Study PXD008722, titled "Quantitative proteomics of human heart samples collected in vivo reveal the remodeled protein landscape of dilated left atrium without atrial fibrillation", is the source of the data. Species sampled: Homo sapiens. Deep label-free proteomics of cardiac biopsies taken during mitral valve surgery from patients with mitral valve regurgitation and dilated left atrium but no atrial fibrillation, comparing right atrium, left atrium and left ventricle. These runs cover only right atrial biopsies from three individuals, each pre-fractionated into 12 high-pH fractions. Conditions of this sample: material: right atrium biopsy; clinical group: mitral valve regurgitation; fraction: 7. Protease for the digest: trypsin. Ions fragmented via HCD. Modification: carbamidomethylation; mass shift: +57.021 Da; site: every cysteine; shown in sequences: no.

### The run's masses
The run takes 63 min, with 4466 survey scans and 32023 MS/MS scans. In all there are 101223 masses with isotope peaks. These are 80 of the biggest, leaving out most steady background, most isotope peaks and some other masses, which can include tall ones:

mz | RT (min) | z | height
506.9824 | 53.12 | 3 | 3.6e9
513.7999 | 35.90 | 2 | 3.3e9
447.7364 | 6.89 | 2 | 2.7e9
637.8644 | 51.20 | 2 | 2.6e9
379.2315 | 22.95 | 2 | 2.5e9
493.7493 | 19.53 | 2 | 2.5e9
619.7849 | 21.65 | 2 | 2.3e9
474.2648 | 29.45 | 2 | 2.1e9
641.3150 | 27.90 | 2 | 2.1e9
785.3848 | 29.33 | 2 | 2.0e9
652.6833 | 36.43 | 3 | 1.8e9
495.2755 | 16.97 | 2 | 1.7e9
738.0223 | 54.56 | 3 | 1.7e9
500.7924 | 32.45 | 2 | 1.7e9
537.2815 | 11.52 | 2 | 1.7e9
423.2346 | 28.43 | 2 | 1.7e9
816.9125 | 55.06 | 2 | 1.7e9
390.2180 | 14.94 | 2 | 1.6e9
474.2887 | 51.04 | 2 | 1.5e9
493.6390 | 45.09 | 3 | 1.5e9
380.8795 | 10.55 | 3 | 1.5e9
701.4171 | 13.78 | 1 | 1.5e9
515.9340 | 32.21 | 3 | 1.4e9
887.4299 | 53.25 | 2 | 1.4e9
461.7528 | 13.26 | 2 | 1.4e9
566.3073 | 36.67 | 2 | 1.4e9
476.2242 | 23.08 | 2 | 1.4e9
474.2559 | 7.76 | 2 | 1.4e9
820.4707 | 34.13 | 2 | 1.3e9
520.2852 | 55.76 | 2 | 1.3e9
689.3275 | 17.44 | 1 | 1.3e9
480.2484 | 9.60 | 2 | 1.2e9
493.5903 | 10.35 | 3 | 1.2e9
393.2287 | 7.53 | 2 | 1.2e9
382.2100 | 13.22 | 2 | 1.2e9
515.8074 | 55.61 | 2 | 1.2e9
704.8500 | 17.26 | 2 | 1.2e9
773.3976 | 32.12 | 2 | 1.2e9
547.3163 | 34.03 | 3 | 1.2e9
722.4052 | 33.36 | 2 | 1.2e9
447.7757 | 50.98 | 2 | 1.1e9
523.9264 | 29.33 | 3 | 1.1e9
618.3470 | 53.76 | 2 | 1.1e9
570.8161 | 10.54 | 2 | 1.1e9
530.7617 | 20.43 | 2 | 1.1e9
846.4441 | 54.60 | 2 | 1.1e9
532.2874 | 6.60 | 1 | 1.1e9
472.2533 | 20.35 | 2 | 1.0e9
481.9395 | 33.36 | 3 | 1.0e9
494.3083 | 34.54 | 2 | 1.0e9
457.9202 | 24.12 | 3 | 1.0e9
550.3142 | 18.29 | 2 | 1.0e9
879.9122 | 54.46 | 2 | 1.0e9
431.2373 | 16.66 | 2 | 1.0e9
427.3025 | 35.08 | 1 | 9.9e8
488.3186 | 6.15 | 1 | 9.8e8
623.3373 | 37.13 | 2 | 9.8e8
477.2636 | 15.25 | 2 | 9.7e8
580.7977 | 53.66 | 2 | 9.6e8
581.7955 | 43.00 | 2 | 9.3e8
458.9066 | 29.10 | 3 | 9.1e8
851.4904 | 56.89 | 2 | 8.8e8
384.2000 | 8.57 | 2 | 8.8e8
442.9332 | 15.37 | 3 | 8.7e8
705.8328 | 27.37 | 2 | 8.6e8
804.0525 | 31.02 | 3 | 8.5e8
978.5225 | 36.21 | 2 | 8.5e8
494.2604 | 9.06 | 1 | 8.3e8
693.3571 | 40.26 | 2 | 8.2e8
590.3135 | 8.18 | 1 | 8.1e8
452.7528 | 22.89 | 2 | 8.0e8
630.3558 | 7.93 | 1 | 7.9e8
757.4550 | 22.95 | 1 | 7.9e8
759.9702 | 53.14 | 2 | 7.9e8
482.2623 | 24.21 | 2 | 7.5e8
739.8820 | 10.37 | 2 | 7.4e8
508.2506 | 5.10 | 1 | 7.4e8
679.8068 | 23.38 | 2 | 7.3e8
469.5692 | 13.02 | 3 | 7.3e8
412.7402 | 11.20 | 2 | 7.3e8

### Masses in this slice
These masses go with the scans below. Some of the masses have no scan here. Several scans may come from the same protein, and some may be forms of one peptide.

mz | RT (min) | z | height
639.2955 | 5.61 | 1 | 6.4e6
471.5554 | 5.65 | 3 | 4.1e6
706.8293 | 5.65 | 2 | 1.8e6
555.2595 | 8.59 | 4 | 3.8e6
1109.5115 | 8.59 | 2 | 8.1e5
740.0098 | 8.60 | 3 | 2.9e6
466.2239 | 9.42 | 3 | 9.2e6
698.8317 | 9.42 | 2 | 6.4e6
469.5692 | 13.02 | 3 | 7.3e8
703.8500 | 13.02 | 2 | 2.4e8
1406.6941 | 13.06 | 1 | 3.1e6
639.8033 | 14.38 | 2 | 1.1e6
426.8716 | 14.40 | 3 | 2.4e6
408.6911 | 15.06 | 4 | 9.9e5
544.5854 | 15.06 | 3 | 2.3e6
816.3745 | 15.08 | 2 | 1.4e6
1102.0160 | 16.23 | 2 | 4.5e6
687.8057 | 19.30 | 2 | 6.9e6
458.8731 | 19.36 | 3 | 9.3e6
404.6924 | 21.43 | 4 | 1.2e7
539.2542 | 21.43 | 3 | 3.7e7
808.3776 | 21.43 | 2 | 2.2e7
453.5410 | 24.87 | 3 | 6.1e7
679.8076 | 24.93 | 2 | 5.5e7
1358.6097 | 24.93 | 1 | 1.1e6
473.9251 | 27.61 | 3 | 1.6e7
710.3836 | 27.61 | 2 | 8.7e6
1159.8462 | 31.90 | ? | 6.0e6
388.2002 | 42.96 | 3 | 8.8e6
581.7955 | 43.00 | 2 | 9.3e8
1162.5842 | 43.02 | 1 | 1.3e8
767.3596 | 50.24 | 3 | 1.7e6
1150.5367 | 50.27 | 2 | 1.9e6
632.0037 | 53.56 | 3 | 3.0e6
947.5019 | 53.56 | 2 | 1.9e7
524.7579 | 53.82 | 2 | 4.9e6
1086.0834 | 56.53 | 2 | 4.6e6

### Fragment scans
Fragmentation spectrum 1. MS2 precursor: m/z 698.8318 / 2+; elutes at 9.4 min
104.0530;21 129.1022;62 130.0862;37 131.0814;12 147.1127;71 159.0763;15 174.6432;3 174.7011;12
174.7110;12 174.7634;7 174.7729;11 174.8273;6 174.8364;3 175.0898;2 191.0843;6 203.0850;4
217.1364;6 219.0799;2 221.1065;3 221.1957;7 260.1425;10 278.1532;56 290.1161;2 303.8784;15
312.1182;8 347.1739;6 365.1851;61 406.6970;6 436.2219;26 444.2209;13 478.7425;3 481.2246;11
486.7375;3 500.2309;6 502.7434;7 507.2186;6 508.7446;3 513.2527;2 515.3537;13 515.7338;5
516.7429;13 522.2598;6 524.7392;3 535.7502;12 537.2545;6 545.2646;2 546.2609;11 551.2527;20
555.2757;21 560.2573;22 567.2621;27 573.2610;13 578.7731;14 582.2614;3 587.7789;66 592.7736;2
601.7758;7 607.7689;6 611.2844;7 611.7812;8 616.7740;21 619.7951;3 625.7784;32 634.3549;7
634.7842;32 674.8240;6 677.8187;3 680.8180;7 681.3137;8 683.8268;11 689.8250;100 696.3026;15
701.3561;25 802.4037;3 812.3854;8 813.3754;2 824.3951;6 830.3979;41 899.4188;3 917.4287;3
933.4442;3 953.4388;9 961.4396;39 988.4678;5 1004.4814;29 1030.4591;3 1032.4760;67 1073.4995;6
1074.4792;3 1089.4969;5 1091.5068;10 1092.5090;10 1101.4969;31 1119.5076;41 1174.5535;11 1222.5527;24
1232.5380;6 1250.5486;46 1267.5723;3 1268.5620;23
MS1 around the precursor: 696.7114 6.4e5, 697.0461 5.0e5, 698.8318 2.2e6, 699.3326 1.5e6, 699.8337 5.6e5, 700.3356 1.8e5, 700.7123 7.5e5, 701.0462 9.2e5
Candidate sequences:
1) SAEREKEMASMK	0.99
Fragment assignments: 104.0530 Imm-M; 129.1022 y1-H2O; 130.0862 y1-NH3; 131.0814 a2; 147.1127 y1; 159.0763 b2; 175.0898 int. MA-CO; 191.0843 int. SM-CO; 203.0850 int. MA; 219.0799 int. SM; 260.1425 y2-H2O; 278.1532 y2; 290.1161 int. MAS; 347.1739 y3-H2O; 365.1851 y3; 406.6970 b7-H2O++; 436.2219 y4; 444.2209 b4; 481.2246 b8++; 516.7429 b9++; 545.2646 a5; 551.2527 b10-H2O++; 555.2757 y9++; 560.2573 b10++; 567.2621 y5; 573.2610 b5; 611.2844 y10-NH3++; 611.7812 y10-NH3++ isotope; 616.7740 b11-H2O++; 619.7951 y10++; 625.7784 b11++; 689.8250 precursor-H2O++; 696.3026 y6; 701.3561 b6; 802.4037 a7; 812.3854 b7-H2O; 813.3754 b7-NH3; 824.3951 y7; 830.3979 b7; 933.4442 a8; 953.4388 y8; 961.4396 b8; 1004.4814 a9; 1032.4760 b9; 1091.5068 a10; 1092.5090 y9-NH3; 1101.4969 b10-H2O; 1119.5076 b10; 1222.5527 a11; 1232.5380 b11-H2O; 1250.5486 b11

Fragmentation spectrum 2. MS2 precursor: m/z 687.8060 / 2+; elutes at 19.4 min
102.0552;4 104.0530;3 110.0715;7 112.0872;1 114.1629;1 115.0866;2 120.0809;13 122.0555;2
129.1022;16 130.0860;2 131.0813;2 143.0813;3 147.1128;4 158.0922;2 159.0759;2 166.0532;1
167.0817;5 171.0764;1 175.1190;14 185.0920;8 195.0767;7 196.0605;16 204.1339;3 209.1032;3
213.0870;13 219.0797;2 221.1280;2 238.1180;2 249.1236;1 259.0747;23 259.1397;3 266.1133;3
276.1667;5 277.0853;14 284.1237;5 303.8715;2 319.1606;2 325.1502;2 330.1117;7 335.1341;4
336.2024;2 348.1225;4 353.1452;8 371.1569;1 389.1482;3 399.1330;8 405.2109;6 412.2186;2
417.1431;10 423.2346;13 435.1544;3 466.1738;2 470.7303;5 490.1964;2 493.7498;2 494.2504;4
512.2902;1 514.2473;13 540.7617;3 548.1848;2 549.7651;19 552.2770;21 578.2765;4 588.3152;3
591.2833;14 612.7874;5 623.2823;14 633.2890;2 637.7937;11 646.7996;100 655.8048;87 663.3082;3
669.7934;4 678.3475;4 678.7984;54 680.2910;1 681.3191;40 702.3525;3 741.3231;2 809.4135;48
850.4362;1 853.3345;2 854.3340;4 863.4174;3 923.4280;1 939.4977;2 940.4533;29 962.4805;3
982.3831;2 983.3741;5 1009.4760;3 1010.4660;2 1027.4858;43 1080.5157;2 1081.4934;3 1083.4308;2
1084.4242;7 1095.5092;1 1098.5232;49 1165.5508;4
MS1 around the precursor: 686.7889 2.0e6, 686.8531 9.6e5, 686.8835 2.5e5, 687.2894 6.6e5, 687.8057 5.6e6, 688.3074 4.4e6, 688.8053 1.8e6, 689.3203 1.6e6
Candidate sequences:
1) EM[Oxidation]ASMKEEFTR	0.99
Fragment assignments: 102.0552 a1; 104.0530 Imm-M; 112.0872 Imm-R-NH3; 120.0809 Imm-F; 131.0813 int. AS-CO; 158.0922 y1-NH3; 159.0759 int. AS; 175.1190 y1; 213.0870 b2-CH4SO; 219.0797 int. M[Oxidation]A; 221.1280 int. FT-CO; 249.1236 int. FT; 259.0747 b2-H2O; 259.1397 y2-NH3; 276.1667 y2; 277.0853 b2; 284.1237 b3-CH4SO; 330.1117 b3-H2O; 348.1225 b3; 371.1569 b4-CH4SO; 405.2109 y6++; 417.1431 b4-H2O; 423.2346 y3; 435.1544 b4; 470.7303 y7++; 514.2473 y8++; 540.7617 y9-H2O++; 548.1848 b5-H2O; 549.7651 y9++; 552.2770 y4; 591.2833 y10-CH4SO++; 623.2823 y10++; 655.8048 precursor-CH4SO++; 663.3082 y5-H2O; 678.7984 precursor-H2O++; 681.3191 y5; 809.4135 y6; 923.4280 y7-NH3; 940.4533 y7; 1009.4760 y8-H2O; 1010.4660 y8-NH3; 1027.4858 y8; 1080.5157 y9-H2O; 1081.4934 y9-NH3; 1098.5232 y9

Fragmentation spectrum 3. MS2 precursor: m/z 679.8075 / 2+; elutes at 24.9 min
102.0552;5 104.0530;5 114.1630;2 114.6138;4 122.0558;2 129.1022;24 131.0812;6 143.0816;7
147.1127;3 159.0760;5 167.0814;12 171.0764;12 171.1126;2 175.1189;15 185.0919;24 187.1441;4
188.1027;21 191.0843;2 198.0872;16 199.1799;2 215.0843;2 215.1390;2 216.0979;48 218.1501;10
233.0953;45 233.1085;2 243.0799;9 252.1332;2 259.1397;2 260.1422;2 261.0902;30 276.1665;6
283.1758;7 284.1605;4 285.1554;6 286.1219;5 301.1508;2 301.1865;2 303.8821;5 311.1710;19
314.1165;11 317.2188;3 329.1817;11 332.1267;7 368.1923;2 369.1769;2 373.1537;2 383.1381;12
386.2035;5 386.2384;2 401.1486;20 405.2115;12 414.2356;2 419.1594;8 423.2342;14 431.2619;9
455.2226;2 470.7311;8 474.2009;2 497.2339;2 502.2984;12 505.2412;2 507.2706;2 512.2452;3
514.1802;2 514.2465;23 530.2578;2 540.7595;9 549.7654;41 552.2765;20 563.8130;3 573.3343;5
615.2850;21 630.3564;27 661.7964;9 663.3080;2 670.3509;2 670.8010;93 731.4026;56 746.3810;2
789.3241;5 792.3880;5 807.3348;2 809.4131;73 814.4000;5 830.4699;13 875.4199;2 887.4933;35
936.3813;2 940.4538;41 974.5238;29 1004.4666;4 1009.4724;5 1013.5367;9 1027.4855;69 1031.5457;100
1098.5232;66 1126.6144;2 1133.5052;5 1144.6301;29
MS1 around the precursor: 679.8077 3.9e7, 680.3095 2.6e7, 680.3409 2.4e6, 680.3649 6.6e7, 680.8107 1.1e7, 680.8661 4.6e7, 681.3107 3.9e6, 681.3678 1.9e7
Compared with scan 2, the neutral mass is about 16.00 Da lighter. Recurring here: scan 2's y6, y6++, y7, y7++, y8, y8++, y9 and y9++. Shifted by that mass, divided by the ion's charge: that scan's b2 to 261.0902, b3 to 332.1267, b4 to 419.1594, y10++ to 615.2850.
Candidate sequences:
1) EMASMKEEFTR	0.99
Fragment assignments: 102.0552 a1; 104.0530 Imm-M; 131.0812 int. AS-CO; 159.0760 int. AS; 175.1189 y1; 233.0953 a2; 243.0799 b2-H2O; 259.1397 y2-NH3; 260.1422 int. MK; 261.0902 b2; 276.1665 y2; 314.1165 b3-H2O; 332.1267 b3; 401.1486 b4-H2O; 405.2115 y6++; 419.1594 b4; 423.2342 y3; 470.7311 y7++; 505.2412 y8-H2O++; 514.2465 y8++; 540.7595 y9-H2O++; 549.7654 y9++; 552.2765 y4; 615.2850 y10++; 663.3080 y5-H2O; 670.8010 precursor-H2O++; 789.3241 b7-H2O; 792.3880 y6-NH3; 807.3348 b7; 809.4131 y6; 936.3813 b8; 940.4538 y7; 1009.4724 y8-H2O; 1027.4855 y8; 1098.5232 y9
Probably co-isolated: LLEEENQESLR (2+, m/z 680.34): 746.3810 y6; 875.4199 y7; 1004.4666 y8; 1133.5052 y9

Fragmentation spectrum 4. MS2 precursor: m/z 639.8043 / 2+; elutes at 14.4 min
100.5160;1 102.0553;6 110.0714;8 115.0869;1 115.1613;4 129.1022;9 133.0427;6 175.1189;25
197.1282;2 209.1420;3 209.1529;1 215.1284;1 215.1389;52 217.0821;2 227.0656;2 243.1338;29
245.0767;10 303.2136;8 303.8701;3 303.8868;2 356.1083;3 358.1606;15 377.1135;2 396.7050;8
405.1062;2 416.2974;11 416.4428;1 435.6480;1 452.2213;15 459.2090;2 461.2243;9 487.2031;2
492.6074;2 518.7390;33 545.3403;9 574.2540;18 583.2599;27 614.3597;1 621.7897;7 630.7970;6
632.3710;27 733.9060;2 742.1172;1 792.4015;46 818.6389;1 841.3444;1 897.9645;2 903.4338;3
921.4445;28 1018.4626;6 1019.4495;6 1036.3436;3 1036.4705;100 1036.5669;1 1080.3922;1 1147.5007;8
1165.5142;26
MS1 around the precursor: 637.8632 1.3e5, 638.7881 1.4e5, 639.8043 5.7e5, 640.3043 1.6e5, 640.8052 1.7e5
Candidate sequences:
1) LEDECSELKR	0.99
Fragment assignments: 102.0553 Imm-E; 133.0427 Imm-C(cam); 175.1189 y1; 215.1389 a2; 217.0821 int. SE; 227.0656 int. ED-H2O; 243.1338 b2; 245.0767 int. ED; 303.2136 y2; 358.1606 b3; 377.1135 int. ECS; 396.7050 y6++; 405.1062 int. DEC; 416.2974 y3; 452.2213 y7-H2O++; 459.2090 a4; 461.2243 y7++; 487.2031 b4; 518.7390 y8++; 545.3403 y4; 574.2540 y9-H2O++; 583.2599 y9++; 614.3597 y5-H2O; 630.7970 precursor-H2O++; 632.3710 y5; 792.4015 y6; 903.4338 y7-H2O; 921.4445 y7; 1018.4626 y8-H2O; 1019.4495 y8-NH3; 1036.4705 y8; 1147.5007 y9-H2O; 1165.5142 y9

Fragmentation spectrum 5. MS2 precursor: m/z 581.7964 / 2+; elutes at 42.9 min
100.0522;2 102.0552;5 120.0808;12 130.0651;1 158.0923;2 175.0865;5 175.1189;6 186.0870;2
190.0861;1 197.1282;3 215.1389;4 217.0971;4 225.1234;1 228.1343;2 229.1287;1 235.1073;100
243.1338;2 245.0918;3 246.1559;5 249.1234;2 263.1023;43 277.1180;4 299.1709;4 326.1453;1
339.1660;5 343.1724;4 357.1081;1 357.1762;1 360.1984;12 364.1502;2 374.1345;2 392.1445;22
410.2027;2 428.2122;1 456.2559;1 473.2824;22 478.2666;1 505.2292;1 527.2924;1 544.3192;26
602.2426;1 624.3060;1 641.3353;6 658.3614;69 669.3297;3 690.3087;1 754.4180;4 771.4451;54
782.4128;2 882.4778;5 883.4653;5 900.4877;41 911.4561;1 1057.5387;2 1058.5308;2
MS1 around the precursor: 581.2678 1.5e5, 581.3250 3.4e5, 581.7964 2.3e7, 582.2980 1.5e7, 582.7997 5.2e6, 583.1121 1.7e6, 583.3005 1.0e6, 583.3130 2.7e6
Candidate sequences:
1) DFELNALNAR	0.99
Fragment assignments: 102.0552 Imm-E; 120.0808 Imm-F; 158.0923 y1-NH3; 175.1189 y1; 186.0870 int. NA; 215.1389 int. EL-CO; 225.1234 int. EL-H2O; 228.1343 int. LN; 229.1287 y2-NH3; 235.1073 a2; 243.1338 int. EL; 245.0918 b2-H2O; 246.1559 y2; 249.1234 int. FE-CO; 263.1023 b2; 277.1180 int. FE; 299.1709 int. LNA; 339.1660 int. ELN-H2O; 343.1724 y3-NH3; 357.1762 int. ELN; 360.1984 y3; 364.1502 a3; 374.1345 b3-H2O; 392.1445 b3; 428.2122 int. ELNA; 456.2559 y4-NH3; 473.2824 y4; 505.2292 b4; 527.2924 y5-NH3; 544.3192 y5; 602.2426 b5-NH3; 641.3353 y6-NH3; 658.3614 y6; 690.3087 b6; 754.4180 y7-NH3; 771.4451 y7; 882.4778 y8-H2O; 883.4653 y8-NH3; 900.4877 y8

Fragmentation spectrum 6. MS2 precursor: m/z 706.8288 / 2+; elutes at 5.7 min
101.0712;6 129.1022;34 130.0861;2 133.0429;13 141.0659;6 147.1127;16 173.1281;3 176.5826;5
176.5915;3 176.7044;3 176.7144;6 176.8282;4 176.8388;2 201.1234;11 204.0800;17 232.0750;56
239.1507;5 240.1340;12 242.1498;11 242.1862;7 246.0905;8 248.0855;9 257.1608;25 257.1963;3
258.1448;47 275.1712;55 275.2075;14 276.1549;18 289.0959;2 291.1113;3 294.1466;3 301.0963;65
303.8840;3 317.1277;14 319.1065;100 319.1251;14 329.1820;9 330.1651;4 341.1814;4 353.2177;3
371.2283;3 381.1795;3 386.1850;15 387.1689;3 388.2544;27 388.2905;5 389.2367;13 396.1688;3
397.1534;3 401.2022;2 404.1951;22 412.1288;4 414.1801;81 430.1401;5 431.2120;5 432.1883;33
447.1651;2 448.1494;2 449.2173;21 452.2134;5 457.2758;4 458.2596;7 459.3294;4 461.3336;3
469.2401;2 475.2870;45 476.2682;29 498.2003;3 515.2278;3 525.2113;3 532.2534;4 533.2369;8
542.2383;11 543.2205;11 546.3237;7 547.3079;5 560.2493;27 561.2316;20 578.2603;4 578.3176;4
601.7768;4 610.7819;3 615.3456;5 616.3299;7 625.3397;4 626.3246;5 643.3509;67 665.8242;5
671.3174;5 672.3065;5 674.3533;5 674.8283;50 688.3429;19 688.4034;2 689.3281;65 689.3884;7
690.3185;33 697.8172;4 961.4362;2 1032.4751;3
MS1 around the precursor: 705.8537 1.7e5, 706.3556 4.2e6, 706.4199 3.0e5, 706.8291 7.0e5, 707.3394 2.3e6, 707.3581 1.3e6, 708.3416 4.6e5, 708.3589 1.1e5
Relative to scan 1, the neutral mass is about 15.99 Da heavier. The peaks in common include that scan's b8, b9, b10++ and y1. Shifted by that mass: that scan's y2 to 294.1466, y3 to 381.1795, y4 to 452.2134.
Candidate sequences:
1) SAEREKEMASM[Oxidation]K	0.90
Fragment assignments: 129.1022 y1-H2O; 130.0861 y1-NH3; 141.0659 b2-H2O; 147.1127 y1; 294.1466 y2; 381.1795 y3; 452.2134 y4; 560.2493 b10++; 674.8283 precursor-CH4SO++; 697.8172 precursor-H2O++; 961.4362 b8; 1032.4751 b9

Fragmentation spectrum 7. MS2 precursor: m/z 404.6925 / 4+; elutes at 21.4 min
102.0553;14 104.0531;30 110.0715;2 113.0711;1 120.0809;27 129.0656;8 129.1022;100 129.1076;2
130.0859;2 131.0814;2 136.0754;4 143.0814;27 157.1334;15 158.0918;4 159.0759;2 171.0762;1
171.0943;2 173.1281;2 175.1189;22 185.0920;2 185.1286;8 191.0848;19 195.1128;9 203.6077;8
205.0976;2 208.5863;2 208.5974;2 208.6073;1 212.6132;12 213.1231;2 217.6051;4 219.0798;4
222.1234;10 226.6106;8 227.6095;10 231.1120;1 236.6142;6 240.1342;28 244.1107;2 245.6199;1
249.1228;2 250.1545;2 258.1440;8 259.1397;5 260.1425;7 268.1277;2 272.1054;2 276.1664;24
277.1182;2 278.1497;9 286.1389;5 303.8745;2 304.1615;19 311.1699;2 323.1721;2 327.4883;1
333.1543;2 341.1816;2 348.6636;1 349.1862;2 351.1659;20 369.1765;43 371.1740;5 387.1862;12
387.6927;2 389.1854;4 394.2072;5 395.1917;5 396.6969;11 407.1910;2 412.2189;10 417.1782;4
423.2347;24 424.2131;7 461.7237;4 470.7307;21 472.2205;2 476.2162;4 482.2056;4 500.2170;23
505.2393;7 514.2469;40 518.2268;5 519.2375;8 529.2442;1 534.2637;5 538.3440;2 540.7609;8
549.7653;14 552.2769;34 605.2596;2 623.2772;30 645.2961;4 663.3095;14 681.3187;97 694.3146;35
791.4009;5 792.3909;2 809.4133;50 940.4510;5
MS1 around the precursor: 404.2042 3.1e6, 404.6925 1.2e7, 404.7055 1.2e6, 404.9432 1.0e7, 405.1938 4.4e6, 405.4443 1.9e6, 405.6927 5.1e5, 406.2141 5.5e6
Compared with scan 3, this peptide measures about 257.14 Da heavier. Shared peaks include that scan's y2, y3, y4, y6, y7, y7++, y8++ and y9++. Moved by the same mass: that scan's b2 to 518.2268 (b4 here).
Candidate sequences:
1) EKEMASMKEEFTR	0.99
Fragment assignments: 102.0553 a1; 104.0531 Imm-M; 120.0809 Imm-F; 131.0814 int. AS-CO; 158.0918 y1-NH3; 159.0759 int. AS; 175.1189 y1; 185.0920 b3-H2O++; 191.0848 int. SM-CO; 203.6077 y3-NH3++; 219.0798 int. SM; 231.1120 int. FT-H2O; 240.1342 b2-H2O; 249.1228 int. FT; 258.1440 b2; 259.1397 y2-NH3; 260.1425 int. MK; 268.1277 y4-NH3++; 276.1664 y2; 277.1182 int. EF; 369.1765 b3-H2O; 371.1740 int. KEM-H2O; 387.1862 b3; 389.1854 int. KEM; 396.6969 y6-NH3++; 423.2347 y3; 461.7237 y7-H2O++; 470.7307 y7++; 476.2162 int. SMKE; 500.2170 b4-H2O; 505.2393 y8-H2O++; 514.2469 y8++; 518.2268 b4; 534.2637 y4-H2O; 540.7609 y9-H2O++; 549.7653 y9++; 552.2769 y4; 663.3095 y5-H2O; 681.3187 y5; 791.4009 y6-H2O; 792.3909 y6-NH3; 809.4133 y6; 940.4510 y7

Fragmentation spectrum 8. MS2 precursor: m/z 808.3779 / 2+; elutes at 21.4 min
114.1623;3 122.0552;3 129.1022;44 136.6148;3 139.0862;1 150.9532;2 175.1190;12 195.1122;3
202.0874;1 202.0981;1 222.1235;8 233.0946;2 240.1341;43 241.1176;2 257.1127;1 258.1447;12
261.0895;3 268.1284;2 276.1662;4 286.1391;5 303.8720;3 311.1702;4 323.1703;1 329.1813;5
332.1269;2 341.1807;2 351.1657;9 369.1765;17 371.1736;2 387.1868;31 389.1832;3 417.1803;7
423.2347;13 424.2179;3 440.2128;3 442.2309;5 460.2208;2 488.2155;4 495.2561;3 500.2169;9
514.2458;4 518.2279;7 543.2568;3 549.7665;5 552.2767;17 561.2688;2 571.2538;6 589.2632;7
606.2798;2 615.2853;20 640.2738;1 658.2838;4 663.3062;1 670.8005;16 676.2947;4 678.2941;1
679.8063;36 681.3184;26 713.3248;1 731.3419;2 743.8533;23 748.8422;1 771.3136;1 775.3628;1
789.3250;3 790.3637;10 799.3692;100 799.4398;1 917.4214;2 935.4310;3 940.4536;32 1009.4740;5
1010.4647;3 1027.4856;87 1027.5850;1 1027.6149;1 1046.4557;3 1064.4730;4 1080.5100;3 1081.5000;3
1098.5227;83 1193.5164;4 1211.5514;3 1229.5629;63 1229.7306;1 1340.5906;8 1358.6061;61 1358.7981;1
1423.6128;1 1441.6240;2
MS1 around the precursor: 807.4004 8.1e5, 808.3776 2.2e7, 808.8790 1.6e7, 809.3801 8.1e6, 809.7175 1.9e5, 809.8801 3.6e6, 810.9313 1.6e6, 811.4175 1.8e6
The same neutral mass as scan 7, in a different charge state and at about the same time. Recurring here: scan 7's y1, y2, y3, y4, y5, y7, y8++ and y9++.
Candidate sequences:
1) EKEMASMKEEFTR	0.99
Fragment assignments: 175.1190 y1; 233.0946 int. EM-CO; 240.1341 b2-H2O; 241.1176 b2-NH3; 258.1447 b2; 261.0895 int. EM; 276.1662 y2; 332.1269 int. EMA; 369.1765 b3-H2O; 371.1736 int. KEM-H2O; 387.1868 b3; 389.1832 int. KEM; 423.2347 y3; 460.2208 int. KEMA; 500.2169 b4-H2O; 514.2458 y8++; 518.2279 b4; 549.7665 y9++; 552.2767 y4; 561.2688 a5; 571.2538 b5-H2O; 589.2632 b5; 606.2798 y10-H2O++; 615.2853 y10++; 658.2838 b6-H2O; 663.3062 y5-H2O; 670.8005 b11++; 676.2947 b6; 679.8063 y11++; 681.3184 y5; 743.8533 y12++; 789.3250 b7-H2O; 799.3692 precursor-H2O++; 917.4214 b8-H2O; 935.4310 b8; 940.4536 y7; 1009.4740 y8-H2O; 1010.4647 y8-NH3; 1027.4856 y8; 1046.4557 b9-H2O; 1064.4730 b9; 1080.5100 y9-H2O; 1081.5000 y9-NH3; 1098.5227 y9; 1193.5164 b10; 1211.5514 y10-H2O; 1229.5629 y10; 1340.5906 b11; 1358.6061 y11; 1423.6128 b12-H2O; 1441.6240 b12

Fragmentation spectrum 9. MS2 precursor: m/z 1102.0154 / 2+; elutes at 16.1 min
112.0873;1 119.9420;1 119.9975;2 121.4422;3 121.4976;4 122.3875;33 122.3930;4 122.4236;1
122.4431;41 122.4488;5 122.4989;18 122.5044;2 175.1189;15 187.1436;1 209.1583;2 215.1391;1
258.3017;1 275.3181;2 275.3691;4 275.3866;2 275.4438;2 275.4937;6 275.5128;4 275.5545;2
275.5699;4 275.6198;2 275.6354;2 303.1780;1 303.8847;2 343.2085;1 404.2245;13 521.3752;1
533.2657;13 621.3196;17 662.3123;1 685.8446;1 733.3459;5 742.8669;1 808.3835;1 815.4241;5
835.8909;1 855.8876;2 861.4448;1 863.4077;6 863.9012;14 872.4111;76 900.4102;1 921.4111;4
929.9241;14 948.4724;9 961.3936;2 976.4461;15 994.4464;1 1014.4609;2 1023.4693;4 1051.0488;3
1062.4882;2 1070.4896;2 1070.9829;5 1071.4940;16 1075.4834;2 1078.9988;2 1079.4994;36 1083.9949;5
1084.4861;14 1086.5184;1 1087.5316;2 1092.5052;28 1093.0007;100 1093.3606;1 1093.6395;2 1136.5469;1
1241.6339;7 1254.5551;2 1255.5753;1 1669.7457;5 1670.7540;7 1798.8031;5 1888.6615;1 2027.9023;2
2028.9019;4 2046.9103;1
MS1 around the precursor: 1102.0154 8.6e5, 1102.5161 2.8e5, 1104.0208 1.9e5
Candidate sequences:
1) TLEDQMNEHRSKAEETQR at M+1	0.99
Fragment assignments: 112.0873 Imm-R-NH3; 175.1189 y1; 187.1436 a2; 215.1391 b2; 303.1780 y2; 404.2245 y3; 533.2657 y4; 621.3196 y10++; 662.3123 y5; 685.8446 y11++; 733.3459 y6; 742.8669 y12++; 808.3835 y13++; 861.4448 y7; 863.4077 y14-H2O++; 863.9012 y14-NH3++; 872.4111 y14++; 921.4111 y15-NH3++; 929.9241 y15++; 948.4724 y8; 961.3936 b8; 994.4464 y16++; 1014.4609 b17++; 1092.5052 precursor-H2O++; 1093.0007 precursor-NH3++; 1241.6339 y10; 1254.5551 b10; 1669.7457 b14; 1670.7540 b14 isotope; 1798.8031 b15; 2027.9023 b17; 2028.9019 b17 isotope

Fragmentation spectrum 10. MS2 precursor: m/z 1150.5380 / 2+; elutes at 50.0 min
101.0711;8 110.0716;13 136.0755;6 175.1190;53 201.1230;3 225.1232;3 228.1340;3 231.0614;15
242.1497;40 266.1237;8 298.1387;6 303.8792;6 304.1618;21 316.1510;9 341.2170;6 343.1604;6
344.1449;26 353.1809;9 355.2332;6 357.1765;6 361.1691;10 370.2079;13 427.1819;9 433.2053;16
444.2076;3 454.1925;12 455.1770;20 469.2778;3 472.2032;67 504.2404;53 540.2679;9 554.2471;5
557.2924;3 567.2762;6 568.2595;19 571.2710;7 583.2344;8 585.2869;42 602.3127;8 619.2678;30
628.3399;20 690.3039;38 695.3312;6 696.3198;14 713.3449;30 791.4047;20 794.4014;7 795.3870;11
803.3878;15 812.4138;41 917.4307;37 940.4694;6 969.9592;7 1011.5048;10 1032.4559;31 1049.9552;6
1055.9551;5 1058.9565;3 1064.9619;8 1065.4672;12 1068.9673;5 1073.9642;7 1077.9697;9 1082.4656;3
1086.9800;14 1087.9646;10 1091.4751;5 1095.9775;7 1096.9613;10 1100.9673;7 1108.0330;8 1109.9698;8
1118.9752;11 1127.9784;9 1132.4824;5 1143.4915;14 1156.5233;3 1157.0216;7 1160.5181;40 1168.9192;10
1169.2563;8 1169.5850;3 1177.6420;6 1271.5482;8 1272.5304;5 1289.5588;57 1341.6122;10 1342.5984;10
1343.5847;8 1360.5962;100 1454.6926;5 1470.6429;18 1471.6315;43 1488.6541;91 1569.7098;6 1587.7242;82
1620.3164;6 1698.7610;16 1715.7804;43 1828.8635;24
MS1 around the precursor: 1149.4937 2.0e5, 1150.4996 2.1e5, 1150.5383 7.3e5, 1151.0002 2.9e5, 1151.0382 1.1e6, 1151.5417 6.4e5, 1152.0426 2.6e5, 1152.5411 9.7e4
Candidate sequences:
1) N[Deamidated]DLQLQVQAEQDNLADAEER	0.98
Fragment assignments: 101.0711 Imm-Q; 175.1190 y1; 228.1340 int. QV; 231.0614 b2; 242.1497 int. LQ; 304.1618 y2; 316.1510 a3; 341.2170 int. LQV; 343.1604 int. DNL; 344.1449 b3; 355.2332 int. LQL; 357.1765 int. DLQ; 370.2079 int. QLQ; 433.2053 y3; 444.2076 a4; 454.1925 b4-H2O; 455.1770 b4-NH3; 469.2778 int. QLQV; 472.2032 b4; 504.2404 y4; 557.2924 a5; 567.2762 b5-H2O; 568.2595 b5-NH3; 585.2869 b5; 619.2678 y5; 690.3039 y6; 695.3312 b6-H2O; 696.3198 b6-NH3; 713.3449 b6; 794.4014 b7-H2O; 795.3870 b7-NH3; 803.3878 y7; 812.4138 b7; 917.4307 y8; 940.4694 b8; 969.9592 y17-H2O++; 1011.5048 b9; 1032.4559 y9; 1143.4915 y10-NH3; 1160.5181 y10; 1271.5482 y11-H2O; 1272.5304 y11-NH3; 1289.5588 y11; 1360.5962 y12; 1470.6429 y13-H2O; 1471.6315 y13-NH3; 1488.6541 y13; 1569.7098 y14-H2O; 1587.7242 y14; 1698.7610 y15-NH3; 1715.7804 y15; 1828.8635 y16

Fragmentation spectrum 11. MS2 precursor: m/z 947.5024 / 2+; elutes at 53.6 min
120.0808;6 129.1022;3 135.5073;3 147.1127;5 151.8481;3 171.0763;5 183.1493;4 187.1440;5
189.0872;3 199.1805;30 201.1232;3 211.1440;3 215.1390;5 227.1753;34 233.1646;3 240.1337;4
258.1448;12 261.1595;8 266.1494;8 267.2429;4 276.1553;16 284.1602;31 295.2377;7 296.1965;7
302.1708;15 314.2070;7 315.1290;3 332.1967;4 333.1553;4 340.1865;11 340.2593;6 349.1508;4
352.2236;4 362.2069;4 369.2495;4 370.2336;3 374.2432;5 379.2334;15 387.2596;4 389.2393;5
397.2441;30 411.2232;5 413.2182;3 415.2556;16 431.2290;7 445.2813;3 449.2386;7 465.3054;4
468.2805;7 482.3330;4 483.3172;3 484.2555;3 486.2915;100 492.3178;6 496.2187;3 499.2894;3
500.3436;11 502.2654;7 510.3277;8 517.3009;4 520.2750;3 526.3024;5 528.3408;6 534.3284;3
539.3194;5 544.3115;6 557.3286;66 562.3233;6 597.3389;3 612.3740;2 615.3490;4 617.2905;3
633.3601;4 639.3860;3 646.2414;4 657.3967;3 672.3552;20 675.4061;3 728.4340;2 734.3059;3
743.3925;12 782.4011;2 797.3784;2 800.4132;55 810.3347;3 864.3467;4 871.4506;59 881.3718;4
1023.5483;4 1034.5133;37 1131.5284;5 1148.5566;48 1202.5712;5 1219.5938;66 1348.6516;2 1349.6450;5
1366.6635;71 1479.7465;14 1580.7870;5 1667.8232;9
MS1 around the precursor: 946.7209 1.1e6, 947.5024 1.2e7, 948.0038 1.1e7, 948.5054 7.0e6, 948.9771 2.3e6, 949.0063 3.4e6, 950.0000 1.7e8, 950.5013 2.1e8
Candidate sequences:
1) LLSTLFANYAGADAPIEK	0.99
Fragment assignments: 120.0808 Imm-F; 129.1022 y1-H2O; 147.1127 y1; 171.0763 int. ST-H2O; 183.1493 int. PI-CO; 187.1440 int. TL-CO; 189.0872 int. ST; 199.1805 a2; 201.1232 int. LS; 211.1440 int. PI; 215.1390 int. TL; 227.1753 b2; 233.1646 int. LF-CO; 258.1448 y2-H2O; 261.1595 int. LF; 276.1553 y2; 284.1602 int. LST-H2O; 296.1965 b3-H2O; 302.1708 int. LST; 314.2070 b3; 315.1290 int. AGAD; 332.1967 int. LFA; 333.1553 int. FAN; 340.1865 int. PIE; 349.1508 int. ANY; 362.2069 int. TLF; 387.2596 a4; 389.2393 y3; 397.2441 b4-H2O; 411.2232 int. APIE; 415.2556 b4; 449.2386 int. STLF; 468.2805 y4-H2O; 486.2915 y4; 496.2187 int. FANY; 500.3436 a5; 510.3277 b5-H2O; 528.3408 b5; 539.3194 y5-H2O; 557.3286 y5; 657.3967 b6-H2O; 672.3552 y6; 675.4061 b6; 728.4340 b7-H2O; 743.3925 y7; 782.4011 y8-H2O; 800.4132 y8; 871.4506 y9; 1023.5483 b9; 1034.5133 y10; 1131.5284 y11-NH3; 1148.5566 y11; 1202.5712 y12-NH3; 1219.5938 y12; 1348.6516 y13-H2O; 1349.6450 y13-NH3; 1366.6635 y13; 1479.7465 y14; 1580.7870 y15; 1667.8232 y16

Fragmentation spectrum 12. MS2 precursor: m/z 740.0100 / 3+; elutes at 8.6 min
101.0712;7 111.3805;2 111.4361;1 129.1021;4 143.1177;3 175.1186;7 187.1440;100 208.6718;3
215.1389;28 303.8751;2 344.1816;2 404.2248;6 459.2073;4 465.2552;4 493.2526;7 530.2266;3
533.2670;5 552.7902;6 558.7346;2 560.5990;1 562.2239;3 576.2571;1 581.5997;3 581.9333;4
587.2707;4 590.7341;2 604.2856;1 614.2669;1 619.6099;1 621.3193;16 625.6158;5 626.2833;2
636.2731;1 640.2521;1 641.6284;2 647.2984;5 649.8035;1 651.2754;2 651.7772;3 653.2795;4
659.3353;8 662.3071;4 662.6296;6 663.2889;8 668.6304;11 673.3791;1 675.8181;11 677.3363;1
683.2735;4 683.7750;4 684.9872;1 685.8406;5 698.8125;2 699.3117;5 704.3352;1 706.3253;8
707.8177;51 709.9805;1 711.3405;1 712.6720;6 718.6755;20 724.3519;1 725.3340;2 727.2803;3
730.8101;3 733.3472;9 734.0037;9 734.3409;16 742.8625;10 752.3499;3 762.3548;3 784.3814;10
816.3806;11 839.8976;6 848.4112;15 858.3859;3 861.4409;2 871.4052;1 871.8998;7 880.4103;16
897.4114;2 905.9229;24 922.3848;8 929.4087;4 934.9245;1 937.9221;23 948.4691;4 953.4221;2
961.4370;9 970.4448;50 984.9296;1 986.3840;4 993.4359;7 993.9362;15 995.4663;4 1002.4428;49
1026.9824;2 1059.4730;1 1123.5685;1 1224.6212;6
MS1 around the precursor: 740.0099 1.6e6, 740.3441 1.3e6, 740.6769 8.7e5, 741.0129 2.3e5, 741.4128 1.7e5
Candidate sequences:
1) TLEDQM[Oxidation]NEHRSKAEETQR	0.99
Fragment assignments: 101.0712 Imm-Q; 175.1186 y1; 187.1440 a2; 215.1389 b2; 344.1816 b3; 404.2248 y3; 459.2073 b4; 533.2670 y4; 552.7902 y9++; 587.2707 b5; 621.3193 y10++; 625.6158 y15+++; 662.3071 y5; 668.6304 y16+++; 685.8406 y11++; 706.3253 y17+++; 718.6755 precursor-CH4SO+++; 733.3472 y6; 734.0037 precursor-H2O+++; 734.3409 precursor-H2O+++ isotope; 742.8625 y12++; 784.3814 y13-CH4SO++; 816.3806 y13++; 848.4112 y14-CH4SO++; 861.4409 y7; 871.4052 y14-H2O++; 871.8998 y14-NH3++; 880.4103 y14++; 905.9229 y15-CH4SO++; 929.4087 y15-NH3++; 937.9221 y15++; 948.4691 y8; 970.4448 y16-CH4SO++; 993.4359 y16-H2O++; 993.9362 y16-NH3++; 1002.4428 y16++

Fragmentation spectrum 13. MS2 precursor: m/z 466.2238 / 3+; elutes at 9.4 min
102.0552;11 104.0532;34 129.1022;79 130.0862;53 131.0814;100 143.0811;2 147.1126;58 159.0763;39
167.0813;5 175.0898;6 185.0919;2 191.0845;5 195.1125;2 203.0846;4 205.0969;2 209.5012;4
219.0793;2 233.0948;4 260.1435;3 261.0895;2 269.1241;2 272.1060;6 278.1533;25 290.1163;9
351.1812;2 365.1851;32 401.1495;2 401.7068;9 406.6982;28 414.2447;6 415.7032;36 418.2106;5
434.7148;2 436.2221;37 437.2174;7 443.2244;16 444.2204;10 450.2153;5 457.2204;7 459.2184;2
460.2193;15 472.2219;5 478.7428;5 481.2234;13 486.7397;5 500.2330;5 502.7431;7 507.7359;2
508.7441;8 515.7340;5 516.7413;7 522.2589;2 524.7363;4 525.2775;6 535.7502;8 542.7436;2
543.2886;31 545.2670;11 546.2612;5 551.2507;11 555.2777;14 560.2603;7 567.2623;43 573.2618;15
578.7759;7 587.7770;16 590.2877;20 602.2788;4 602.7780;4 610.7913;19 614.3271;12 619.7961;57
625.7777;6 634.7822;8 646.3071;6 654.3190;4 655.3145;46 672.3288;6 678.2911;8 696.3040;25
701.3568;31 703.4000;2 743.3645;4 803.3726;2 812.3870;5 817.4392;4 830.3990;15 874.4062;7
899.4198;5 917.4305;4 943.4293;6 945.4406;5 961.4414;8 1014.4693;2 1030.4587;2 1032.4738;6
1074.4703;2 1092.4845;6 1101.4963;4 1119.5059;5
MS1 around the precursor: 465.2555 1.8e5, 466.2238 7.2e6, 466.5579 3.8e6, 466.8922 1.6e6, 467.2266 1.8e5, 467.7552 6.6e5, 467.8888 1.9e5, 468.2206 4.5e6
Same neutral mass as scan 1, at another charge and at about the same time. Recurring here: scan 1's y1, y2, y3, y4, y5, y6, y9++ and y10++.
Candidate sequences:
1) SAEREKEMASMK	0.99
Fragment assignments: 102.0552 Imm-E; 104.0532 Imm-M; 129.1022 y1-H2O; 130.0862 y1-NH3; 131.0814 a2; 147.1126 y1; 159.0763 b2; 175.0898 int. MA-CO; 191.0845 int. SM-CO; 203.0846 int. MA; 219.0793 int. SM; 233.0948 int. EM-CO; 260.1435 y2-H2O; 261.0895 int. EM; 272.1060 int. MAS-H2O; 278.1533 y2; 290.1163 int. MAS; 351.1812 b6++; 365.1851 y3; 406.6982 b7-H2O++; 414.2447 int. REK; 415.7032 b7++; 418.2106 y4-H2O; 436.2221 y4; 444.2204 b4; 460.2193 precursor-H2O+++; 472.2219 b8-H2O++; 481.2234 b8++; 507.7359 b9-H2O++; 516.7413 b9++; 543.2886 int. EREK; 545.2670 a5; 551.2507 b10-H2O++; 555.2777 y9++; 560.2603 b10++; 567.2623 y5; 573.2618 b5; 610.7913 y10-H2O++; 619.7961 y10++; 625.7777 b11++; 646.3071 y11-H2O++; 655.3145 y11++; 678.2911 y6-H2O; 696.3040 y6; 701.3568 b6; 812.3870 b7-H2O; 830.3990 b7; 943.4293 b8-H2O; 961.4414 b8; 1014.4693 b9-H2O; 1032.4738 b9; 1101.4963 b10-H2O; 1119.5059 b10

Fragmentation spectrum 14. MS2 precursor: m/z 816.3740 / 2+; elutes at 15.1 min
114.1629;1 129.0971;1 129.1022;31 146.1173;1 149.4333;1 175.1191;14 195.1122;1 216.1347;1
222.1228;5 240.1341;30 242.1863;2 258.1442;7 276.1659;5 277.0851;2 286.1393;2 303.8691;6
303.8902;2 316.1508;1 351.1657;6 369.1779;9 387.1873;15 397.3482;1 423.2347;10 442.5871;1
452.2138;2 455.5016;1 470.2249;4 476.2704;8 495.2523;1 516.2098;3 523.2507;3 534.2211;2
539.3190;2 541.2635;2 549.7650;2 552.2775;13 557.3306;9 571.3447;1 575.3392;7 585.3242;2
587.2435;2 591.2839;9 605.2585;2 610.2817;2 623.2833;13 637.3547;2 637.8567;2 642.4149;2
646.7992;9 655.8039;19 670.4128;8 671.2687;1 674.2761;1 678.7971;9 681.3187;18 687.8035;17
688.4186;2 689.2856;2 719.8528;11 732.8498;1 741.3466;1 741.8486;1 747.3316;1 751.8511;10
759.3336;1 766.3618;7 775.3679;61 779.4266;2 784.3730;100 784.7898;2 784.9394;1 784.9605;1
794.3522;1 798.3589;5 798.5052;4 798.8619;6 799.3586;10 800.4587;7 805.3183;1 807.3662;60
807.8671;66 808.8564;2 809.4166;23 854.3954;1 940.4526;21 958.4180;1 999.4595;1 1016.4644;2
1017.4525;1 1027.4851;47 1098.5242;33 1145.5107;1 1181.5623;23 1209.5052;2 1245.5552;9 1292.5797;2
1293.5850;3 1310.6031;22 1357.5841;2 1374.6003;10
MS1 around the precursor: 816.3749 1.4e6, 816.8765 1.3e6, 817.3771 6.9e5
Compared with scan 8, the neutral mass is about 15.99 Da heavier. Recurring here: that scan's y2, y3, y4, y5, y7, y8, y9 and y9++. Moved by the same mass, divided by the ion's charge: that scan's b4 to 534.2211, b5 to 605.2585, b10 to 1209.5052, b11++ to 678.7971, y10 to 1245.5552.
Candidate sequences:
1) EKEM[Oxidation]ASMKEEFTR	0.99
Fragment assignments: 175.1191 y1; 240.1341 b2-H2O; 258.1442 b2; 276.1659 y2; 277.0851 int. EM[Oxidation]; 369.1779 b3-H2O; 387.1873 b3; 423.2347 y3; 470.2249 b4-CH4SO; 516.2098 b4-H2O; 534.2211 b4; 541.2635 b5-CH4SO; 549.7650 y9++; 552.2775 y4; 587.2435 b5-H2O; 591.2839 y10-CH4SO++; 605.2585 b5; 623.2833 y10++; 655.8039 y11-CH4SO++; 674.2761 b6-H2O; 678.7971 b11++; 681.3187 y5; 687.8035 y11++; 719.8528 y12-CH4SO++; 751.8511 y12++; 759.3336 b7-CH4SO; 784.3730 precursor-CH4SO++; 805.3183 b7-H2O; 807.3662 precursor-H2O++; 807.8671 precursor-H2O++ isotope; 809.4166 y6; 940.4526 y7; 1016.4644 b9-CH4SO; 1027.4851 y8; 1098.5242 y9; 1145.5107 b10-CH4SO; 1181.5623 y10-CH4SO; 1209.5052 b10; 1245.5552 y10; 1292.5797 b11-CH4SO; 1293.5850 b11-CH4SO isotope; 1310.6031 y11-CH4SO; 1357.5841 y11-NH3; 1374.6003 y11

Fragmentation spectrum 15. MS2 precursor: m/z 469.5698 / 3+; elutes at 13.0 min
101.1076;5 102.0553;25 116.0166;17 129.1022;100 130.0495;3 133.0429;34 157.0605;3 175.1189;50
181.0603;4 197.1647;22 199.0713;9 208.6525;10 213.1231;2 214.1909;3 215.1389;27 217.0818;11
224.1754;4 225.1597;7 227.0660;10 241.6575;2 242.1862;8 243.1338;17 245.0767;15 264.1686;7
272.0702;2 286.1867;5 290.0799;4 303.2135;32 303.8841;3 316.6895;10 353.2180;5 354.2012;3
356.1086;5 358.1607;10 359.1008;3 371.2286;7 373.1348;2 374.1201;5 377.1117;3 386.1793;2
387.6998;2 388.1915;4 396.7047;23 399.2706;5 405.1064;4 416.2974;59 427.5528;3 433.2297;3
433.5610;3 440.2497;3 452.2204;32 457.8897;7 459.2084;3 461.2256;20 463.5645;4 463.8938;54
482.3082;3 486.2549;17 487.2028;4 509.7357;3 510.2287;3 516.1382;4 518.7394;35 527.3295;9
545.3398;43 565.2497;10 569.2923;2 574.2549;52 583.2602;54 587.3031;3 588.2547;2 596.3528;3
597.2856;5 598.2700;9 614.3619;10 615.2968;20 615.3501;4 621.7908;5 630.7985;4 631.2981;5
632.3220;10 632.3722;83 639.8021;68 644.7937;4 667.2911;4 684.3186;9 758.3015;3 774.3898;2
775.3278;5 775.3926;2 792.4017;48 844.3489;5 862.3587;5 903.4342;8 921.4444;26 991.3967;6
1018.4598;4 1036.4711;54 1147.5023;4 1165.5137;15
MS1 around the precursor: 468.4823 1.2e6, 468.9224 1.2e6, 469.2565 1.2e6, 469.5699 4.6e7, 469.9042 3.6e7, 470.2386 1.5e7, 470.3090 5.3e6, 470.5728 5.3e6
Against scan 4, this peptide measures about 128.09 Da heavier. Recurring here: that scan's y6, y6++, y7, y7++, y8, y8++, y9 and y9++. Moved by the same mass: that scan's b2 to 371.2286 (b3 here), b3 to 486.2549 (b4 here), b4 to 615.2968 (b5 here).
Candidate sequences:
1) KLEDECSELKR	0.99
Fragment assignments: 101.1076 a1; 102.0553 Imm-E; 133.0429 Imm-C(cam); 175.1189 y1; 199.0713 int. SE-H2O; 208.6525 y3++; 214.1909 a2; 215.1389 int. LE-CO; 217.0818 int. SE; 224.1754 b2-H2O; 225.1597 b2-NH3; 227.0660 int. ED-H2O; 242.1862 b2; 243.1338 int. LE; 245.0767 int. ED; 264.1686 y4-H2O++; 272.0702 int. EC-H2O; 286.1867 y2-NH3; 290.0799 int. EC; 303.2135 y2; 316.6895 y5++; 353.2180 b3-H2O; 354.2012 b3-NH3; 356.1086 int. EDE-H2O; 358.1607 int. LED; 359.1008 int. ECS-H2O; 371.2286 b3; 374.1201 int. EDE; 377.1117 int. ECS; 387.6998 y6-H2O++; 388.1915 y6-NH3++; 396.7047 y6++; 399.2706 y3-NH3; 405.1064 int. DEC; 416.2974 y3; 452.2204 y7-H2O++; 461.2256 y7++; 463.5645 precursor-H2O+++; 463.8938 precursor-NH3+++; 486.2549 b4; 487.2028 b8-H2O++; 509.7357 y8-H2O++; 510.2287 y8-NH3++; 518.7394 y8++; 527.3295 y4-H2O; 545.3398 y4; 574.2549 y9-H2O++; 583.2602 y9++; 587.3031 a5; 597.2856 b5-H2O; 598.2700 b5-NH3; 614.3619 y5-H2O; 615.2968 b5; 615.3501 y5-NH3; 630.7985 y10-H2O++; 631.2981 y10-H2O++ isotope; 632.3722 y5; 639.8021 y10++; 758.3015 b6-NH3; 774.3898 y6-H2O; 775.3278 b6; 792.4017 y6; 844.3489 b7-H2O; 862.3587 b7; 903.4342 y7-H2O; 921.4444 y7; 991.3967 b8; 1018.4598 y8-H2O; 1036.4711 y8; 1147.5023 y9-H2O; 1165.5137 y9

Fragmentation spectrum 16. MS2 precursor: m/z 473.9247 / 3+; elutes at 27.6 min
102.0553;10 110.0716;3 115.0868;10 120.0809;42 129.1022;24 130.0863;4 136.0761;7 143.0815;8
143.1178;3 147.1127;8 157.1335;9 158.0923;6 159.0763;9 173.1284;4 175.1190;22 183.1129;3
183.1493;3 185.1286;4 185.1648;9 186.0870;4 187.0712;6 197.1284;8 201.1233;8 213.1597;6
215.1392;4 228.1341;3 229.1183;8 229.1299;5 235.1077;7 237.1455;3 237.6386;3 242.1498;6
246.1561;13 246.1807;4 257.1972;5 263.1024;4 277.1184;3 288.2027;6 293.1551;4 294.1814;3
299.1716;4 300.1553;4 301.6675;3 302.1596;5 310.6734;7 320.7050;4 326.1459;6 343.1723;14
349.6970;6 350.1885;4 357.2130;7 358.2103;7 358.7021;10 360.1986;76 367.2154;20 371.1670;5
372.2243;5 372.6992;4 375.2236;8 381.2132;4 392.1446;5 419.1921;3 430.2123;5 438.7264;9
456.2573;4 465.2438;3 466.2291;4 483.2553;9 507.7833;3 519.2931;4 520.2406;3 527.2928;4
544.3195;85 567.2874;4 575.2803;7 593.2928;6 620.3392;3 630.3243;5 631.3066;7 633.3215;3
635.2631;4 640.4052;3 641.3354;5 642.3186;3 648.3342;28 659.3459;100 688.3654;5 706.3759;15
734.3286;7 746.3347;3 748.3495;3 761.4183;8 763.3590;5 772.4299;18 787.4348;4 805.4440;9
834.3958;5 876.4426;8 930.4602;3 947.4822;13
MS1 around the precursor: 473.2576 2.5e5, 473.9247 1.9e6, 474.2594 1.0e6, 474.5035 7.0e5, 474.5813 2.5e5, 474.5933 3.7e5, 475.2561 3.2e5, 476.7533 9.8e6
Relative to scan 5, this peptide measures about 257.17 Da heavier. The peaks in common include scan 5's y1, y2, y3 and y5. Shifted by that mass: scan 5's b6 to 947.4822 (b8 here).
Candidate sequences:
1) KKDFELN[Deamidated]ALNAR	0.99
Fragment assignments: 102.0553 Imm-E; 120.0809 Imm-F; 129.1022 b2++; 157.1335 int. AL-CO; 158.0923 y1-NH3; 159.0763 int. N[Deamidated]A-CO; 175.1190 y1; 185.1286 int. AL; 186.0870 int. NA; 187.0712 int. N[Deamidated]A; 201.1233 int. LN[Deamidated]-CO; 228.1341 int. LN; 229.1183 int. LN[Deamidated]; 229.1299 y2-NH3; 235.1077 int. DF-CO; 237.1455 y4++; 246.1561 y2; 257.1972 b2; 263.1024 int. DF; 277.1184 int. FE; 299.1716 int. ALN; 300.1553 int. LN[Deamidated]A; 343.1723 y3-NH3; 360.1986 y3; 372.2243 b3; 372.6992 b6-NH3++; 381.2132 b6++; 392.1446 int. DFE; 430.2123 b7-NH3++; 438.7264 b7++; 456.2573 y4-NH3; 465.2438 b8-H2O++; 519.2931 b4; 520.2406 int. KDFE; 527.2928 y5-NH3; 544.3195 y5; 620.3392 a5; 630.3243 b5-H2O; 631.3066 b5-NH3; 642.3186 y6-NH3; 648.3342 b5; 659.3459 y6; 761.4183 b6; 772.4299 y7; 876.4426 b7; 930.4602 b8-NH3; 947.4822 b8

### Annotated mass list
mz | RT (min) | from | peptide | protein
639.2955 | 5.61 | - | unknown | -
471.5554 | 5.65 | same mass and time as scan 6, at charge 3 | SAEREKEMASM[Oxidation]K | MYH7
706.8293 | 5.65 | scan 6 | SAEREKEMASM[Oxidation]K | MYH7
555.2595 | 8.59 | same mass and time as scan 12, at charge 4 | TLEDQM[Oxidation]NEHRSKAEETQR | MYH7
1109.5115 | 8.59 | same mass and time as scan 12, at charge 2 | TLEDQM[Oxidation]NEHRSKAEETQR | MYH7
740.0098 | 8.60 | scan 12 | TLEDQM[Oxidation]NEHRSKAEETQR | MYH7
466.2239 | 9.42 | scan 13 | SAEREKEMASMK | MYH7
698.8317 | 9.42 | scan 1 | SAEREKEMASMK | MYH7
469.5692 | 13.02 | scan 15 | KLEDECSELKR | MYH7
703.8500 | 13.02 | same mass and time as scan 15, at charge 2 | KLEDECSELKR | MYH7
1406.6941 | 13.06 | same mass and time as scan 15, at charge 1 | KLEDECSELKR | MYH7
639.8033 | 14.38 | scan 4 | LEDECSELKR | MYH7
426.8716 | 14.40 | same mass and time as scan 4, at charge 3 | LEDECSELKR | MYH7
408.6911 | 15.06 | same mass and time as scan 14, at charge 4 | EKEM[Oxidation]ASMKEEFTR | MYH7
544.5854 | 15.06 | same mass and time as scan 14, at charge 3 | EKEM[Oxidation]ASMKEEFTR | MYH7
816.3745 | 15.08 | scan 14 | EKEM[Oxidation]ASMKEEFTR | MYH7
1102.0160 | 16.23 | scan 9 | TLEDQMNEHRSKAEETQR at M+1 | MYH7
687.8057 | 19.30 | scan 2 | EM[Oxidation]ASMKEEFTR | MYH7
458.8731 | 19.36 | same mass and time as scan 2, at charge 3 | EM[Oxidation]ASMKEEFTR | MYH7
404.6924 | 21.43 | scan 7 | EKEMASMKEEFTR | MYH7
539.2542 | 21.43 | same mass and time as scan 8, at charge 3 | EKEMASMKEEFTR | MYH7
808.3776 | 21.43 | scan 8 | EKEMASMKEEFTR | MYH7
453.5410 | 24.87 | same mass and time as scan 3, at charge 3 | EMASMKEEFTR | MYH7
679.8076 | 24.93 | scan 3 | EMASMKEEFTR | MYH7
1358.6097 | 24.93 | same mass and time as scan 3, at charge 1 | EMASMKEEFTR | MYH7
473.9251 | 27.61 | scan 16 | KKDFELN[Deamidated]ALNAR | MYH7
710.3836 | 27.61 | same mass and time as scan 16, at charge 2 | KKDFELN[Deamidated]ALNAR | MYH7
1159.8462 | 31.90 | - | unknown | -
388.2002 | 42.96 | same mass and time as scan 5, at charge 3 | DFELNALNAR | MYH7
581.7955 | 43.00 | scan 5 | DFELNALNAR | MYH7
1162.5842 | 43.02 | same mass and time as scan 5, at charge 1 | DFELNALNAR | MYH7
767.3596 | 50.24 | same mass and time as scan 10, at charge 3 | N[Deamidated]DLQLQVQAEQDNLADAEER | MYH7
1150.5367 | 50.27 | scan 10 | N[Deamidated]DLQLQVQAEQDNLADAEER | MYH7
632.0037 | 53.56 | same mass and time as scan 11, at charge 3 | LLSTLFANYAGADAPIEK | MYH7
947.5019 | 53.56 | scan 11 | LLSTLFANYAGADAPIEK | MYH7
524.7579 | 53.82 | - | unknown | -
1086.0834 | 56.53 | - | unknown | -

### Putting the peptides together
- Scans 1, 2, 3, 4, 5, 6, 7, 8, 9, 10, 11, 12, 13, 14, 15 and 16: 10 peptides of Myosin-7 (MYH7, P12883). These scans cover residues 616-633, 842-858, 885-904, 942-952, 1082-1093 and 1251-1268 of its 1935 residues.